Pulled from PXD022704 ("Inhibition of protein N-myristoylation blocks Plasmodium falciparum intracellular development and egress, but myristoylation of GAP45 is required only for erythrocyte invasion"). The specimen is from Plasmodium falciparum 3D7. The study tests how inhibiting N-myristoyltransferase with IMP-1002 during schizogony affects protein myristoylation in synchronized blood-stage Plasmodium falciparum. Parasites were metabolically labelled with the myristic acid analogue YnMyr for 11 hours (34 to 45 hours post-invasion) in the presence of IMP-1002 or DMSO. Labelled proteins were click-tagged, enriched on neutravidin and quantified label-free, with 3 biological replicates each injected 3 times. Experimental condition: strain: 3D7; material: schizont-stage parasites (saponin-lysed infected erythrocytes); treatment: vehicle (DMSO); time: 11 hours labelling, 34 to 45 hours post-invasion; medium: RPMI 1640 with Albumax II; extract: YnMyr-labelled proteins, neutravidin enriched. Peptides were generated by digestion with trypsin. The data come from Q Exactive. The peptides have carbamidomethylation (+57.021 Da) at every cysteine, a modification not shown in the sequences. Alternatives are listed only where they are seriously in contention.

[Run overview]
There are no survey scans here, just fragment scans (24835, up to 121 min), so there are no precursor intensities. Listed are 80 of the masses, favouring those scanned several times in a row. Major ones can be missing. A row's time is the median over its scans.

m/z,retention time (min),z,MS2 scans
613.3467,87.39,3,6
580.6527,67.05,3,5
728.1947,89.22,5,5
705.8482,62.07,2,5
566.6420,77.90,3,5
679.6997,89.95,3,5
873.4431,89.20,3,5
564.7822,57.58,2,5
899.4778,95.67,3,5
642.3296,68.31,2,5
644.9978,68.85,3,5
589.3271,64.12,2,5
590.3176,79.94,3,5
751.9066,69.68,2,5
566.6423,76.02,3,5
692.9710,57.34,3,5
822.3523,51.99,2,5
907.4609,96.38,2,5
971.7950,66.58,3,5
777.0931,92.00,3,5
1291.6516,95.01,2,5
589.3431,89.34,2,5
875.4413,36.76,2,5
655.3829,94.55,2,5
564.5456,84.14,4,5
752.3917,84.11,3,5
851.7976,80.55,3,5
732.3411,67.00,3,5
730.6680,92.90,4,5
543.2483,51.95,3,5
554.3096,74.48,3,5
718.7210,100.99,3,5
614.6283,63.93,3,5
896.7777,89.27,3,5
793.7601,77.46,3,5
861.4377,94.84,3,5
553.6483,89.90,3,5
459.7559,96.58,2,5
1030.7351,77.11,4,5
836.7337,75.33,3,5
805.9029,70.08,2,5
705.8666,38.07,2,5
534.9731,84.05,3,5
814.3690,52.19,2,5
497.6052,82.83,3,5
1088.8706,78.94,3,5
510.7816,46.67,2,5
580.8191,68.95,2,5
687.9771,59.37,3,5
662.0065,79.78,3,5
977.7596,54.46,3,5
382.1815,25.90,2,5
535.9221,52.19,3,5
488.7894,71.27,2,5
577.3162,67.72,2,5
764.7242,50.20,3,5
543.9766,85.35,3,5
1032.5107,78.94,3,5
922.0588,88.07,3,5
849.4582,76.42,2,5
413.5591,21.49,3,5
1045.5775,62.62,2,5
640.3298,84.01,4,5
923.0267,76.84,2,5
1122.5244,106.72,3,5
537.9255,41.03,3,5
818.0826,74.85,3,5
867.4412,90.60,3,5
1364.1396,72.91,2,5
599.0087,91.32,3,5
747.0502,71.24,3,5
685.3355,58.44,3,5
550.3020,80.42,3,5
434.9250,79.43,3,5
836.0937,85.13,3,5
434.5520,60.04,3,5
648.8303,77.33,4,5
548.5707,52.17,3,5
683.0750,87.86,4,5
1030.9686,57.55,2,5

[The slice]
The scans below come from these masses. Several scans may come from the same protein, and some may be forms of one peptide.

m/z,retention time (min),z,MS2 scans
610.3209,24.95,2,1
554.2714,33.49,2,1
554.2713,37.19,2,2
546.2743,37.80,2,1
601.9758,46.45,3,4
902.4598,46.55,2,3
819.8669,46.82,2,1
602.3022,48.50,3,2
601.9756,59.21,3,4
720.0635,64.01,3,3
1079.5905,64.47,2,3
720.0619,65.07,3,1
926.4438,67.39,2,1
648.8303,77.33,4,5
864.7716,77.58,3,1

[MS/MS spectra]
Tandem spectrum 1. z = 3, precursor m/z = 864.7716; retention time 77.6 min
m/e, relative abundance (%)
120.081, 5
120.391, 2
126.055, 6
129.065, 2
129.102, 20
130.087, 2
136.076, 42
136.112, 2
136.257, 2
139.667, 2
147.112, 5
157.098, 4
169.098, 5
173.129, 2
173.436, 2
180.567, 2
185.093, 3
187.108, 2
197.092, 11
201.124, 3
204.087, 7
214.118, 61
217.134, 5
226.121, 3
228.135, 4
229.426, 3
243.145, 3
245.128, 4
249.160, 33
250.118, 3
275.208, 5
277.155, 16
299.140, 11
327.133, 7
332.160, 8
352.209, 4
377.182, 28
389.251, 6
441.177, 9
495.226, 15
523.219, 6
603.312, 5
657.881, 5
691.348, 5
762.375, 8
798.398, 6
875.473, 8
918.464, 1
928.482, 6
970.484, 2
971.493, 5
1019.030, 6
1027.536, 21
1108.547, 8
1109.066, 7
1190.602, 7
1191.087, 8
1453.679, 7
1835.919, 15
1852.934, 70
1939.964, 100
Marked peaks:
147.11  y1 +K
275.21  y2 +K
389.25  y3 +N
1852.93  y15
1939.96  y16 +S
970.48  y16^2
1108.55  y18^2 +YI
214.12  b2 +VN
377.18  b3 +Y
129.10  y1-H2O
130.09  y1-NH3
1835.92  y15-NH3
918.46  y15-NH3^2
197.09  b2-NH3
523.22  b4-NH3
157.10  int(SP-CO)
173.13  int(IS-CO)
185.09  int(SP)
201.12  int(IS)
217.13  int(PF-CO)
228.14  int(IN)
243.15  int(NK)
245.13  int(PF)
249.16  int(YI-CO)
277.16  int(YI)
299.14  int(YY-CO)
327.13  int(YY)
332.16  int(SPF)
441.18  int(NYY)
495.23  int(SPFY)
120.08  F immonium
136.08  Y immonium
Top candidate: VNYYISPFYDENSIKQEINKK
Assignment confidence: probable
From: Merozoite surface protein P92 (PF92, Q8ID66)

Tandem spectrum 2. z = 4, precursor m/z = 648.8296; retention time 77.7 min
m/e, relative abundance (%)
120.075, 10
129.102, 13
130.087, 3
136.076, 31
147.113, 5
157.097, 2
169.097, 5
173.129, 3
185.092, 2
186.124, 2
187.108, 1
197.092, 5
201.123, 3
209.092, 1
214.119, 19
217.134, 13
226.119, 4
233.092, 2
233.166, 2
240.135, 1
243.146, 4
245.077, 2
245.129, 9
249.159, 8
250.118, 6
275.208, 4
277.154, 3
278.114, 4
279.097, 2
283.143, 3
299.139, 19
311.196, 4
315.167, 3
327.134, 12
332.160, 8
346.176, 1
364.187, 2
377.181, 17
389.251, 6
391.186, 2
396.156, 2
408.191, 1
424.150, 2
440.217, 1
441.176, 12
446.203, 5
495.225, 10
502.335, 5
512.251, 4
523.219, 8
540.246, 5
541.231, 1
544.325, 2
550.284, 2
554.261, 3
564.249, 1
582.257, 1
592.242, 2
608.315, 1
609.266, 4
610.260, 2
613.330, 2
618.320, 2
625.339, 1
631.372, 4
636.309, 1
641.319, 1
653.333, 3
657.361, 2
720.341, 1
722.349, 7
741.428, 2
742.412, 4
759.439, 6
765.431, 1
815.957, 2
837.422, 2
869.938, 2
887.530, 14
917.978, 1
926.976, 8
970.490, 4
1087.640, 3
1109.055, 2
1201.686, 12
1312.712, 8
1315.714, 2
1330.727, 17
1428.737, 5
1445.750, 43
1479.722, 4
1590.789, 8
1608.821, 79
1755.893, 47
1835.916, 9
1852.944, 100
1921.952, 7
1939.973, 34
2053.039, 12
Same neutral mass as scan 1, in a different charge state and at about the same time. The peaks in common include that scan's b2, b3, y1, y2, y3, y15, y16 and y16^2.
Marked peaks:
147.11  y1 +K
275.21  y2 +K
389.25  y3 +N
502.34  y4 +I
631.37  y5 +E
759.44  y6 +Q
887.53  y7 +K
1087.64  y9 +SI
544.33  y9^2
1201.69  y10 +N
1330.73  y11 +E
1445.75  y12 +D
1608.82  y13 +Y
1755.89  y14 +F
1852.94  y15 +P
926.98  y15^2
618.32  y15^3
1939.97  y16 +S
970.49  y16^2
214.12  b2 +VN
377.18  b3 +Y
540.25  b4 +Y
653.33  b5 +I
837.42  b7 +SP
129.10  y1-H2O
130.09  y1-NH3
741.43  y6-H2O
742.41  y6-NH3
1312.71  y11-H2O
657.36  y11-NH3^2
1428.74  y12-NH3
869.94  y14-NH3^2
1835.92  y15-NH3
917.98  y15-H2O^2
1921.95  y16-H2O
197.09  b2-NH3
523.22  b4-NH3
636.31  b5-NH3
722.35  b6-H2O
186.12  a2
512.25  a4
157.10  int(SP-CO)
173.13  int(IS-CO)
185.09  int(SP)
201.12  int(IS)
217.13  int(PF-CO)
243.15  int(NK)
245.08  int(DE)
245.13  int(PF)
249.16  int(YI-CO)
250.12  int(NY-CO)
277.15  int(YI)
278.11  int(NY)
279.10  int(YD)
299.14  int(YY-CO)
315.17  int(NSI)
327.13  int(YY)
332.16  int(SPF)
346.18  int(YIS-H2O)
364.19  int(YIS)
408.19  int(PFY)
440.22  int(YYI)
441.18  int(NYY)
495.23  int(SPFY)
554.26  int(NYYI)
136.08  Y immonium
Top candidate: VNYYISPFYDENSIKQEINKK
Assignment confidence: secure
From: Merozoite surface protein P92 (PF92, Q8ID66)

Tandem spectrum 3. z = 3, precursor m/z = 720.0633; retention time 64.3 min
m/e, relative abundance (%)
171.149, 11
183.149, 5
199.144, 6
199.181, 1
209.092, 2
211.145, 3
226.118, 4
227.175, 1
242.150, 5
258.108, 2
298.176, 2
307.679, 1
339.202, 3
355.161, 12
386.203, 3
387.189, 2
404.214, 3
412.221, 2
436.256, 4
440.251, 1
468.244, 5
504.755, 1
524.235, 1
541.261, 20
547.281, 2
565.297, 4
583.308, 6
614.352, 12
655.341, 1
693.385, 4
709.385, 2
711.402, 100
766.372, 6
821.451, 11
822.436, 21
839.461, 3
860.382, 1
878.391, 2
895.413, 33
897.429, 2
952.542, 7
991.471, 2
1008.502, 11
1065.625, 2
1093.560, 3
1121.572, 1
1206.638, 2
Marked peaks:
404.21  y3 +QEK
614.35  y5 +PI
307.68  y5^2
711.40  y6 +P
839.46  y7 +Q
952.54  y8 +I
1065.63  y9 +I
199.14  b2 +VV
1093.56  b10
1206.64  b11 +I
386.20  y3-H2O
387.19  y3-NH3
693.39  y6-H2O
821.45  y7-H2O
822.44  y7-NH3
171.15  a2
183.15  int(PL-CO)
199.18  int(II-CO)
211.15  int(PL)
226.12  int(PQ)
227.18  int(II)
242.15  int(IQ)
258.11  int(QE)
298.18  int(PLS)
339.20  int(IQP)
355.16  int(EPQ)
412.22  int(PLSN)
436.26  int(IQPP)
468.24  int(PQEI)
541.26  int(PLSNE)
565.30  int(PPIQE)
709.39  int(PQEIIQ)
Top candidate: VVPLSNEPQEIIQPPIQEK
Assignment confidence: probable
From: Merozoite surface protein P92 (PF92, Q8ID66)

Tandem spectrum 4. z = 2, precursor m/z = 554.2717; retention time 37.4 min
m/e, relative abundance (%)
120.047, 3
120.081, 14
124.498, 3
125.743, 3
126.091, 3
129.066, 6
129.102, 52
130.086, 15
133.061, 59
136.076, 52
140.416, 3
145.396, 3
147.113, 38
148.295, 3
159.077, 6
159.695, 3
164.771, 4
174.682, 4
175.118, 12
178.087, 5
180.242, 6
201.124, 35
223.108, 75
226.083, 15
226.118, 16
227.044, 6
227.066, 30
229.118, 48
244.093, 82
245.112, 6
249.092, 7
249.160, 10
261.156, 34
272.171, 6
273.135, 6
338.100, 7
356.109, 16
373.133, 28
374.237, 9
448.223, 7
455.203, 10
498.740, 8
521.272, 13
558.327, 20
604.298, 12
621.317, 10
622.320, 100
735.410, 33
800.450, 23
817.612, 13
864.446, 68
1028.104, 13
Marked peaks:
147.11  y1 +K
261.16  y2 +N
374.24  y3 +I
521.27  y4 +M[+15.9949]
622.32  y5 +T
735.41  y6 +I
864.45  y7 +E
244.09  b2 +DQ
373.13  b3 +E
129.10  y1-H2O
130.09  y1-NH3
558.33  y5-CH4SO
800.45  y7-CH4SO
226.08  b2-H2O
227.07  b2-NH3
356.11  b3-NH3
249.09  int(TM[+15.9949])
Top candidate: DQEITM[+15.9949]INK
Assignment confidence: secure
From: Merozoite surface protein P92 (PF92, Q8ID66)

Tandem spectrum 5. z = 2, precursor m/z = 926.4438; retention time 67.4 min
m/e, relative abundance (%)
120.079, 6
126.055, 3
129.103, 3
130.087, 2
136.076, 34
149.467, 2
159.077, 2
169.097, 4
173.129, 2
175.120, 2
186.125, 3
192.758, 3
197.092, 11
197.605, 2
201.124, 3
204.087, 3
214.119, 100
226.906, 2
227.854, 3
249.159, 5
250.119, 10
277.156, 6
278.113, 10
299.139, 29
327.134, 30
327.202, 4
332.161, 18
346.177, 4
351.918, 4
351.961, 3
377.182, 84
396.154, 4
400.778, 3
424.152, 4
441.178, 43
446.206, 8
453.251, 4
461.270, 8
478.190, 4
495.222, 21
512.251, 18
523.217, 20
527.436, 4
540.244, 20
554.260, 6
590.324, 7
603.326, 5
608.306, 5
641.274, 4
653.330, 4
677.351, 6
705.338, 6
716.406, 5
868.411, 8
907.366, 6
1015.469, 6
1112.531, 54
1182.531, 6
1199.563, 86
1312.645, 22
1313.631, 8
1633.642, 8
Against scan 2, this peptide measures about 740.42 Da lighter. Recurring here: that scan's b2, b3, b4 and b5. Shifted by that mass: scan 2's y10 to 461.27 (y4 here), y11 to 590.32 (y5 here), y12 to 705.34 (y6 here), y13 to 868.41 (y7 here), y14 to 1015.47 (y8 here).
Marked peaks:
461.27  y4
590.32  y5 +E
705.34  y6 +D
868.41  y7 +Y
1015.47  y8 +F
1112.53  y9 +P
1199.56  y10 +S
1312.65  y11 +I
214.12  b2 +VN
377.18  b3 +Y
540.24  b4 +Y
653.33  b5 +I
129.10  y1-H2O
130.09  y1-NH3
1182.53  y10-NH3
197.09  b2-NH3
523.22  b4-NH3
186.13  a2
512.25  a4
173.13  int(IS-CO)
201.12  int(IS)
249.16  int(YI-CO)
250.12  int(NY-CO)
277.16  int(YI)
278.11  int(NY)
299.14  int(YY-CO)
327.13  int(YY)
332.16  int(SPF)
441.18  int(NYY)
495.22  int(SPFY)
554.26  int(NYYI)
120.08  F immonium
136.08  Y immonium
Top candidate: VNYYISPFYDENSIK
Assignment confidence: secure
From: Merozoite surface protein P92 (PF92, Q8ID66)

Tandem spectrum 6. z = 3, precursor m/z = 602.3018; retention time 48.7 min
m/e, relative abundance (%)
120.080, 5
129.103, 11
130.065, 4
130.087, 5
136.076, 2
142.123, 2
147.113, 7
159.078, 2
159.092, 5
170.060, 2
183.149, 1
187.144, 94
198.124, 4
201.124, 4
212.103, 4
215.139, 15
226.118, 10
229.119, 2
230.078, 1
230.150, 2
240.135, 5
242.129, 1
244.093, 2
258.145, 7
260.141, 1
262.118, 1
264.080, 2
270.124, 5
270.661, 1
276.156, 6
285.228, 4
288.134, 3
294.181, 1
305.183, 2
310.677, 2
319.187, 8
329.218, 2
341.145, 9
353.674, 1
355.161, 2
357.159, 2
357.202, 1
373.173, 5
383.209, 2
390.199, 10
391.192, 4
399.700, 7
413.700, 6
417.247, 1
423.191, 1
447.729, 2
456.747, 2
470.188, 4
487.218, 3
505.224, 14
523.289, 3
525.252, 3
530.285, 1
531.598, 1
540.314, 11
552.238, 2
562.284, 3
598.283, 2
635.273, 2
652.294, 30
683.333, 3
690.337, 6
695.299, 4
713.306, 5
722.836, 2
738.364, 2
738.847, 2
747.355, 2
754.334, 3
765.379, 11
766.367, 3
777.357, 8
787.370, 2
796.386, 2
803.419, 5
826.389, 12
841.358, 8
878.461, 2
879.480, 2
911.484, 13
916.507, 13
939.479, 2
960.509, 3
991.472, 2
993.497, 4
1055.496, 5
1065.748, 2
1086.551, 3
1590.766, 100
Marked peaks:
147.11  y1 +K
276.16  y2 +E
390.20  y3 +N
505.22  y4 +N[+0.9840]
652.29  y5 +F
765.38  y6 +L
878.46  y7 +I
993.50  y8 +D
683.33  y11^2 +DEK
747.36  y12^2 +Q
1590.77  y13 +P
215.14  b2 +TI
129.10  y1-H2O
130.09  y1-NH3
258.15  y2-H2O
373.17  y3-NH3
487.22  y4-H2O
635.27  y5-NH3
738.85  y12-NH3^2
787.37  y13-NH3^2
294.18  b3-H2O
187.14  a2
198.12  int(PQ-CO)
201.12  int(DI-CO)
226.12  int(PQ)
229.12  int(DI)
230.08  int(N[+0.9840]N)
244.09  int(QD)
341.15  int(PQD)
470.19  int(PQDE)
598.28  int(PQDEK)
713.31  int(PQDEKD)
120.08  F immonium
Top candidate: TIPQDEKDILFN[+0.9840]NEK
Assignment confidence: probable
From: Merozoite surface protein P92 (PF92, Q8ID66)

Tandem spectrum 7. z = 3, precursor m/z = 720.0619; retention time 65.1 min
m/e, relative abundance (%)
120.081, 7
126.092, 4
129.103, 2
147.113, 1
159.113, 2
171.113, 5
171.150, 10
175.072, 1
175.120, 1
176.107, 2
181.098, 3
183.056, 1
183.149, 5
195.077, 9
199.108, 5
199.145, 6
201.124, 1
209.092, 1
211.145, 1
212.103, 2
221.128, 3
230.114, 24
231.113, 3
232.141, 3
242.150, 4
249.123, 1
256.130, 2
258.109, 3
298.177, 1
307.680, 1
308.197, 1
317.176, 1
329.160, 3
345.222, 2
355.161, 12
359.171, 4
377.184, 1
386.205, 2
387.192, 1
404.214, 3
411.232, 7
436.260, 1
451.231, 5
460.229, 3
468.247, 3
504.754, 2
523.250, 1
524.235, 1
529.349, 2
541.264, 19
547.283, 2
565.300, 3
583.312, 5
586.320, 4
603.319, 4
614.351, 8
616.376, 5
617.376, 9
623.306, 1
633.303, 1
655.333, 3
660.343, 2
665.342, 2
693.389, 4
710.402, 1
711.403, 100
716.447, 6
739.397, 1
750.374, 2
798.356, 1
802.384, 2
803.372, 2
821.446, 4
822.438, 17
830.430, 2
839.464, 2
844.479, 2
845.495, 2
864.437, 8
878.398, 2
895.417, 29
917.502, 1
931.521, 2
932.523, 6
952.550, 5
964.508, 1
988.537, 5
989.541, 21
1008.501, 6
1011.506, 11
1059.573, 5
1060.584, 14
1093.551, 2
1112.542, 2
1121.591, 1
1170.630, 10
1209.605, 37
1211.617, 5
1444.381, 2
Same precursor as scan 3. The peaks in common include scan 3's b2, b10, y3, y5, y5^2, y6, y7 and y8.
Marked peaks:
147.11  y1 +K
404.21  y3 +QE
614.35  y5 +PI
307.68  y5^2
711.40  y6 +P
839.46  y7 +Q
952.55  y8 +I
710.40  y12^2
199.15  b2 +VV
739.40  b7
964.51  b9 +PQ
1093.55  b10 +E
129.10  y1-H2O
386.21  y3-H2O
387.19  y3-NH3
693.39  y6-H2O
821.45  y7-H2O
822.44  y7-NH3
411.23  y7-H2O^2
171.15  a2
298.18  int(PLS)
308.20  int(PPI)
355.16  int(EPQ)
468.25  int(PQEI)
541.26  int(PLSNE)
565.30  int(PPIQE)
Top candidate: VVPLSNEPQEIIQPPIQEK
Assignment confidence: secure
From: Merozoite surface protein P92 (PF92, Q8ID66)

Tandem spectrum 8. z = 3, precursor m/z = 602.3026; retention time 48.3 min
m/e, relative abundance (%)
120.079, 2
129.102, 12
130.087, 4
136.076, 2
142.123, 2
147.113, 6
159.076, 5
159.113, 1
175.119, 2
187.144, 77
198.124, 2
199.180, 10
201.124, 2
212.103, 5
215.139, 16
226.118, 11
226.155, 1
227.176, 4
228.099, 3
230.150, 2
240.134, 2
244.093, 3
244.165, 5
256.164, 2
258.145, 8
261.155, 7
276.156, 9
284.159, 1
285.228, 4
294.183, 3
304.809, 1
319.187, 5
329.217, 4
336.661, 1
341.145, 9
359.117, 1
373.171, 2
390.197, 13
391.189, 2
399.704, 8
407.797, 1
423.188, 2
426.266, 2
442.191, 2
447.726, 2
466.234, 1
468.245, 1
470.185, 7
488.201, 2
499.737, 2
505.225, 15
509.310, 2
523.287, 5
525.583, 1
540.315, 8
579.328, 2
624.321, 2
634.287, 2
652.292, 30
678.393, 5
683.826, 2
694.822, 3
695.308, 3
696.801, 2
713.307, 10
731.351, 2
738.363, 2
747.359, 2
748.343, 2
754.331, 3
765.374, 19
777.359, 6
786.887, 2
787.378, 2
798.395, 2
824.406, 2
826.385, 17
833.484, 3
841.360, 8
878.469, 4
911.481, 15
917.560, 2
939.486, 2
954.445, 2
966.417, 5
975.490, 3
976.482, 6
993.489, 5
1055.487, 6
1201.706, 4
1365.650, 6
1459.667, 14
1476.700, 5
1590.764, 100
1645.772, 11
Same precursor as scan 6 and at about the same time. The peaks in common include scan 6's y3, y4, y5, y6, y7, y8, y12^2 and y13.
Marked peaks:
147.11  y1 +K
276.16  y2 +E
390.20  y3 +N
505.23  y4 +N[+0.9840]
652.29  y5 +F
765.37  y6 +L
878.47  y7 +I
993.49  y8 +D
1365.65  y11 +DEK
747.36  y12^2 +Q
1590.76  y13 +P
215.14  b2 +TI
129.10  y1-H2O
130.09  y1-NH3
258.15  y2-H2O
373.17  y3-NH3
488.20  y4-NH3
634.29  y5-H2O
748.34  y6-NH3
786.89  y13-H2O^2
787.38  y13-NH3^2
294.18  b3-H2O
187.14  a2
198.12  int(PQ-CO)
199.18  int(IL-CO)
226.12  int(PQ)
227.18  int(IL)
244.09  int(QD)
341.15  int(PQD)
359.12  int(N[+0.9840]NE)
470.19  int(PQDE)
713.31  int(PQDEKD)
120.08  F immonium
Top candidate: TIPQDEKDILFN[+0.9840]NEK
Assignment confidence: probable
From: Merozoite surface protein P92 (PF92, Q8ID66)

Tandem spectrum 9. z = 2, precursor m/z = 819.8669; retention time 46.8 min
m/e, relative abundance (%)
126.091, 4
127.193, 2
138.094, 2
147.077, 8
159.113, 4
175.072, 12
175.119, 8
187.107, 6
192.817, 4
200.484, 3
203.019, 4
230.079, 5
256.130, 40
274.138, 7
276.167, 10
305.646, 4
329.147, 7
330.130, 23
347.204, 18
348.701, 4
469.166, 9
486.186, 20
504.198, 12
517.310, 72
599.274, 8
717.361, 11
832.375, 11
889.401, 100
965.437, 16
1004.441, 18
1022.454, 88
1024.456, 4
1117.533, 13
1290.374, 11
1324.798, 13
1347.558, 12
Marked peaks: no assignments
Top candidate: no reliable match

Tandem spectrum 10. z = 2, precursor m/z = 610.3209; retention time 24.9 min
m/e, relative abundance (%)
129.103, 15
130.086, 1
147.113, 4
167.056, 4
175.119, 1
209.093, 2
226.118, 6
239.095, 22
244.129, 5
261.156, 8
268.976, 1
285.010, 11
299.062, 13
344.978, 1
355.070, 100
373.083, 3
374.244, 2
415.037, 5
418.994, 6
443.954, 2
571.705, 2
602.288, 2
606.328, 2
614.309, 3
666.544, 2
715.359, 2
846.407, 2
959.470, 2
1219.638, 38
Compared with scan 4, this peptide measures about 112.10 Da heavier. Recurring here: scan 4's y1, y2 and y3.
Marked peaks:
147.11  y1 +K
261.16  y2 +N
374.24  y3 +I
606.33  y5 +TM
244.13  b2 +KD
614.31  b5 +QEI
715.36  b6 +T
846.41  b7 +M
959.47  b8 +I
129.10  y1-H2O
130.09  y1-NH3
226.12  b2-H2O
1219.64  precursor
Top candidate: KDQEITMINK
Assignment confidence: probable
From: Merozoite surface protein P92 (PF92, Q8ID66)

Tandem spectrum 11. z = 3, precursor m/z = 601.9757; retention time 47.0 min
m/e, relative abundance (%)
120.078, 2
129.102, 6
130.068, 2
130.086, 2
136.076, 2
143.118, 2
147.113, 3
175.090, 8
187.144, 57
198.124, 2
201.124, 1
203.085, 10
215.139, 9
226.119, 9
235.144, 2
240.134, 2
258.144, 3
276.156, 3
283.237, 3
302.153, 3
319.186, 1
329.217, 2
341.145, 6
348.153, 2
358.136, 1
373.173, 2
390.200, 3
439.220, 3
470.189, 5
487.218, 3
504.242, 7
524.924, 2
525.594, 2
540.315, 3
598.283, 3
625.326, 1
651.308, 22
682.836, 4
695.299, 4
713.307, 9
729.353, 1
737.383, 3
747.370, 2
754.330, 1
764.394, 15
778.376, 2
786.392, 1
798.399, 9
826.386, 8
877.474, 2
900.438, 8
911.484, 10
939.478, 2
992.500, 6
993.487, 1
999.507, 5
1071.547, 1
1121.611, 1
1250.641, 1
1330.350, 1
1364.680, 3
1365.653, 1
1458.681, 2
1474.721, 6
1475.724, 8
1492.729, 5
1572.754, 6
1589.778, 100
Relative to scan 6, the neutral mass is about 0.98 Da lighter. The peaks in common include scan 6's b2, y1, y2 and y3. Shifted by that mass: scan 6's y4 to 504.24, y5 to 651.31, y6 to 764.39, y7 to 877.47, y8 to 992.50.
Marked peaks:
147.11  y1 +K
276.16  y2 +E
390.20  y3 +N
504.24  y4 +N
651.31  y5 +F
764.39  y6 +L
877.47  y7 +I
992.50  y8 +D
625.33  y10^2 +EK
1364.68  y11 +D
682.84  y11^2
1492.73  y12 +Q
1589.78  y13 +P
215.14  b2 +TI
129.10  y1-H2O
130.09  y1-NH3
258.14  y2-H2O
130.07  y2-NH3^2
373.17  y3-NH3
487.22  y4-NH3
747.37  y6-NH3
1474.72  y12-H2O
1572.75  y13-NH3
786.39  y13-H2O^2
187.14  a2
198.12  int(PQ-CO)
226.12  int(PQ)
341.15  int(PQD)
358.14  int(NNE)
470.19  int(PQDE)
598.28  int(PQDEK)
713.31  int(PQDEKD)
1475.72  y12-H2O M+1
Top candidate: TIPQDEKDILFNNEK
Assignment confidence: secure
From: Merozoite surface protein P92 (PF92, Q8ID66)

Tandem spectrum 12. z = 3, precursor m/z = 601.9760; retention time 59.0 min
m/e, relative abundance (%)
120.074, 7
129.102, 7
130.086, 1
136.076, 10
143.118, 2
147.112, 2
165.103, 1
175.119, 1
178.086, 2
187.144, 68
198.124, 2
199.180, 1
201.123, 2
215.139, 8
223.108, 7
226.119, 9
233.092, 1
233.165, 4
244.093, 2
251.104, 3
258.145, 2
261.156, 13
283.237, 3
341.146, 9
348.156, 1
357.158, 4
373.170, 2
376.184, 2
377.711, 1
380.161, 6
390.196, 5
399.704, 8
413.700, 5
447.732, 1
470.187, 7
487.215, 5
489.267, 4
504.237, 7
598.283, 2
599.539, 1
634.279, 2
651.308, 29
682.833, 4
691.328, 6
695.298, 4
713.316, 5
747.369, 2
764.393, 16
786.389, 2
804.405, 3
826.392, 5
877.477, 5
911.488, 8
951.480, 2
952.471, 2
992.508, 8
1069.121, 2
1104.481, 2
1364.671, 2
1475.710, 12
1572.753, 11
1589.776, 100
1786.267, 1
Same precursor as scan 11, but 12 min later. The peaks in common include scan 11's y4, y5, y6, y7, y8, y11, y11^2 and y13.
Marked peaks:
147.11  y1 +K
390.20  y3 +NE
504.24  y4 +N
651.31  y5 +F
764.39  y6 +L
877.48  y7 +I
992.51  y8 +D
1364.67  y11 +DEK
682.83  y11^2
1589.78  y13 +PQ
215.14  b2 +TI
129.10  y1-H2O
130.09  y1-NH3
258.15  y2-H2O
373.17  y3-NH3
487.22  y4-NH3
634.28  y5-NH3
747.37  y6-NH3
1475.71  y12-NH3
1572.75  y13-NH3
786.39  y13-H2O^2
187.14  a2
198.12  int(PQ-CO)
226.12  int(PQ)
244.09  int(QD)
341.15  int(PQD)
470.19  int(PQDE)
489.27  int(DILF)
598.28  int(PQDEK)
Top candidate: TIPQDEKDILFNNEK
Assignment confidence: secure
From: Merozoite surface protein P92 (PF92, Q8ID66)

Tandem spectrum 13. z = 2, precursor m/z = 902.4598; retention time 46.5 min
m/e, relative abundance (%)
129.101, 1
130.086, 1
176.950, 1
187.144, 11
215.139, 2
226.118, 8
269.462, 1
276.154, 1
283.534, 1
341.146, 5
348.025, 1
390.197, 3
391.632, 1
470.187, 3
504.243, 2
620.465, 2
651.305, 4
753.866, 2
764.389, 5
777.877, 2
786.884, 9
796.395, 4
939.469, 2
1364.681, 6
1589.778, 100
The same neutral mass as scan 11, in a different charge state and at about the same time. Recurring here: that scan's b2, y2, y3, y4, y5, y6, y11 and y13.
Marked peaks:
276.15  y2 +EK
390.20  y3 +N
504.24  y4 +N
651.31  y5 +F
764.39  y6 +L
1364.68  y11
1589.78  y13 +PQ
215.14  b2 +TI
129.10  y1-H2O
130.09  y1-NH3
786.88  y13-NH3^2
187.14  a2
226.12  int(PQ)
341.15  int(PQD)
470.19  int(PQDE)
Top candidate: TIPQDEKDILFNNEK
Assignment confidence: secure
From: Merozoite surface protein P92 (PF92, Q8ID66)

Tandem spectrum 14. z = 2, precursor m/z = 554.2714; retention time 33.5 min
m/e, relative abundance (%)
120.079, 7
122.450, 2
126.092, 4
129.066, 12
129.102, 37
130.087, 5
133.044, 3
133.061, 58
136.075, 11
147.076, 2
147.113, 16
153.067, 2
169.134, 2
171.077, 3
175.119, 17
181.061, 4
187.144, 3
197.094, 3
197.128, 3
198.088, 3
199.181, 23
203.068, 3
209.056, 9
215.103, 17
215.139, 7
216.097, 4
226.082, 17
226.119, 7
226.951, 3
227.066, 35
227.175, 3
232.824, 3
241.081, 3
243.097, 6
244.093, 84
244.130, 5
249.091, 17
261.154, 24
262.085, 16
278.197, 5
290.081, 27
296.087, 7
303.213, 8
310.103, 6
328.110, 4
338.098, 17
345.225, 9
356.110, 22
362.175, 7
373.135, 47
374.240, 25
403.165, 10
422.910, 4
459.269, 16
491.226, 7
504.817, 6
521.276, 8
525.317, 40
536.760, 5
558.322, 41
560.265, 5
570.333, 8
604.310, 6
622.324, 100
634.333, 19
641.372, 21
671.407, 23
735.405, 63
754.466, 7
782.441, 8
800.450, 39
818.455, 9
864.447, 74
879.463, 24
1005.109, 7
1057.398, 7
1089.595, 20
Same precursor as scan 4, but 4 min earlier. Recurring here: that scan's b3, y1, y2, y3, y4, y5, y6 and y7.
Marked peaks:
147.11  y1 +K
261.15  y2 +N
374.24  y3 +I
521.28  y4 +M[+15.9949]
622.32  y5 +T
735.41  y6 +I
864.45  y7 +E
244.09  b2 +DQ
373.14  b3 +E
129.10  y1-H2O
130.09  y1-NH3
244.13  y2-NH3
558.32  y5-CH4SO
604.31  y5-H2O
671.41  y6-CH4SO
800.45  y7-CH4SO
226.08  b2-H2O
227.07  b2-NH3
356.11  b3-NH3
216.10  a2
187.14  int(IT-CO)
197.13  int(IT-H2O)
215.14  int(IT)
249.09  int(TM[+15.9949])
362.18  int(ITM[+15.9949])
Top candidate: DQEITM[+15.9949]INK
Assignment confidence: secure
From: Merozoite surface protein P92 (PF92, Q8ID66)

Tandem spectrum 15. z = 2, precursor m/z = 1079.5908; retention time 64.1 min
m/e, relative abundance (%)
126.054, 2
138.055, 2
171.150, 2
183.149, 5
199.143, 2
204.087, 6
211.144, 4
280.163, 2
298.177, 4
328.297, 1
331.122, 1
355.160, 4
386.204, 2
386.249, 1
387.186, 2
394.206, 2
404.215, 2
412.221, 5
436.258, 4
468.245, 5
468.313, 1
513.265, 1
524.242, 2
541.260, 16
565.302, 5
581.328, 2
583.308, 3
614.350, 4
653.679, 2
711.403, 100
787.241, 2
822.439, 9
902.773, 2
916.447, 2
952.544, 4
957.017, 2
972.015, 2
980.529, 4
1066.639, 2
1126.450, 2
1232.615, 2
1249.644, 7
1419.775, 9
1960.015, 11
Same neutral mass as scan 3, in a different charge state and at about the same time. Recurring here: that scan's b2, y3, y5, y6 and y8.
Marked peaks:
404.22  y3 +QEK
614.35  y5 +PI
711.40  y6 +P
952.54  y8 +IQ
1419.78  y12
1960.02  y17
980.53  y17^2
199.14  b2 +VV
386.20  y3-H2O
387.19  y3-NH3
822.44  y7-NH3
972.02  y17-NH3^2
171.15  a2
183.15  int(PL-CO)
211.14  int(PL)
280.16  int(PLS-H2O)
298.18  int(PLS)
331.12  int(SNE)
355.16  int(EPQ)
412.22  int(PLSN)
436.26  int(IQPP)
468.25  int(PQEI)
541.26  int(PLSNE)
581.33  int(PQEII)
Top candidate: VVPLSNEPQEIIQPPIQEK
Assignment confidence: probable
From: Merozoite surface protein P92 (PF92, Q8ID66)

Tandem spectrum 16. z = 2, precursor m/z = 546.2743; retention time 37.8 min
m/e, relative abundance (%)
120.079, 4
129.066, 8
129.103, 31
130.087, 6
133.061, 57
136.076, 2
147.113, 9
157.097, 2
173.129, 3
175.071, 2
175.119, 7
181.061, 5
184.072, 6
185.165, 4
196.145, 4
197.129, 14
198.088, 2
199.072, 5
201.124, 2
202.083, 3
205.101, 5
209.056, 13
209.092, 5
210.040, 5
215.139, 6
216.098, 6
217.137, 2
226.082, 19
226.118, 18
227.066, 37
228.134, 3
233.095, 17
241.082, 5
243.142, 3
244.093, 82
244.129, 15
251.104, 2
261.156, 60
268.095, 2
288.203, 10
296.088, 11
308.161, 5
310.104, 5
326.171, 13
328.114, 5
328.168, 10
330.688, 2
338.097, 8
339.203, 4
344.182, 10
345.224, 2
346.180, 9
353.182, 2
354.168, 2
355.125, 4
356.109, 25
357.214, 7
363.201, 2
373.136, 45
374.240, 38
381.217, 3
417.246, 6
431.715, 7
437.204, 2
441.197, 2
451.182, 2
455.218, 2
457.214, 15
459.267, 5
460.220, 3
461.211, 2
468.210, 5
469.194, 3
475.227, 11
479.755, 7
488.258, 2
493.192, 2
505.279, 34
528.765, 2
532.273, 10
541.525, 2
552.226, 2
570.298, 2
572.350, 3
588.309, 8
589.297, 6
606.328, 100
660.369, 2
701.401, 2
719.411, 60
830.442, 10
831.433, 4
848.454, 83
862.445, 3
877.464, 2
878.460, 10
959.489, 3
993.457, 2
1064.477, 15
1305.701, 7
Compared with scan 14, this peptide measures about 15.99 Da lighter. Recurring here: that scan's b2, b3, y1, y2 and y3. Shifted by that mass: that scan's y4 to 505.28, y5 to 606.33, y6 to 719.41, y7 to 848.45.
Marked peaks:
147.11  y1 +K
261.16  y2 +N
374.24  y3 +I
505.28  y4 +M
606.33  y5 +T
719.41  y6 +I
848.45  y7 +E
244.09  b2 +DQ
373.14  b3 +E
129.10  y1-H2O
130.09  y1-NH3
244.13  y2-NH3
357.21  y3-NH3
488.26  y4-NH3
589.30  y5-NH3
701.40  y6-H2O
830.44  y7-H2O
831.43  y7-NH3
959.49  y8-NH3
479.76  y8-H2O^2
226.08  b2-H2O
227.07  b2-NH3
355.13  b3-H2O
356.11  b3-NH3
468.21  b4-H2O
469.19  b4-NH3
216.10  a2
197.13  int(IT-H2O)
205.10  int(TM-CO)
215.14  int(IT)
228.13  int(IN)
233.10  int(TM)
326.17  int(EIT-H2O)
328.17  int(ITM-H2O)
344.18  int(EIT)
346.18  int(ITM)
459.27  int(ITMI)
460.22  int(TMIN)
Top candidate: DQEITMINK
Assignment confidence: secure
From: Merozoite surface protein P92 (PF92, Q8ID66)

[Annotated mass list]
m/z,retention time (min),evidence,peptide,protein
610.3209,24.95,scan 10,KDQEITMINK,PF92
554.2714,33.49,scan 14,DQEITM[+15.9949]INK,PF92
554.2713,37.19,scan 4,DQEITM[+15.9949]INK,PF92
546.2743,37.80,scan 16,DQEITMINK,PF92
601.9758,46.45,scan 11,TIPQDEKDILFNNEK,PF92
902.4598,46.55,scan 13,TIPQDEKDILFNNEK,PF92
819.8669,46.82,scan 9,unknown,-
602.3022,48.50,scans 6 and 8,TIPQDEKDILFN[+0.9840]NEK,PF92
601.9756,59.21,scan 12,TIPQDEKDILFNNEK,PF92
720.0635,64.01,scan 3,VVPLSNEPQEIIQPPIQEK,PF92
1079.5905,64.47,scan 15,VVPLSNEPQEIIQPPIQEK,PF92
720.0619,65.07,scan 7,VVPLSNEPQEIIQPPIQEK,PF92
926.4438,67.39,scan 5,VNYYISPFYDENSIK,PF92
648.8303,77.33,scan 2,VNYYISPFYDENSIKQEINKK,PF92
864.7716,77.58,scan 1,VNYYISPFYDENSIKQEINKK,PF92

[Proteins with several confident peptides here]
- Scans 1, 2, 3, 4, 5, 6, 7, 8, 10, 11, 12, 13, 14, 15 and 16: 6 peptides of Merozoite surface protein P92 (PF92, Q8ID66). These scans cover residues 700-763 of its 796 residues.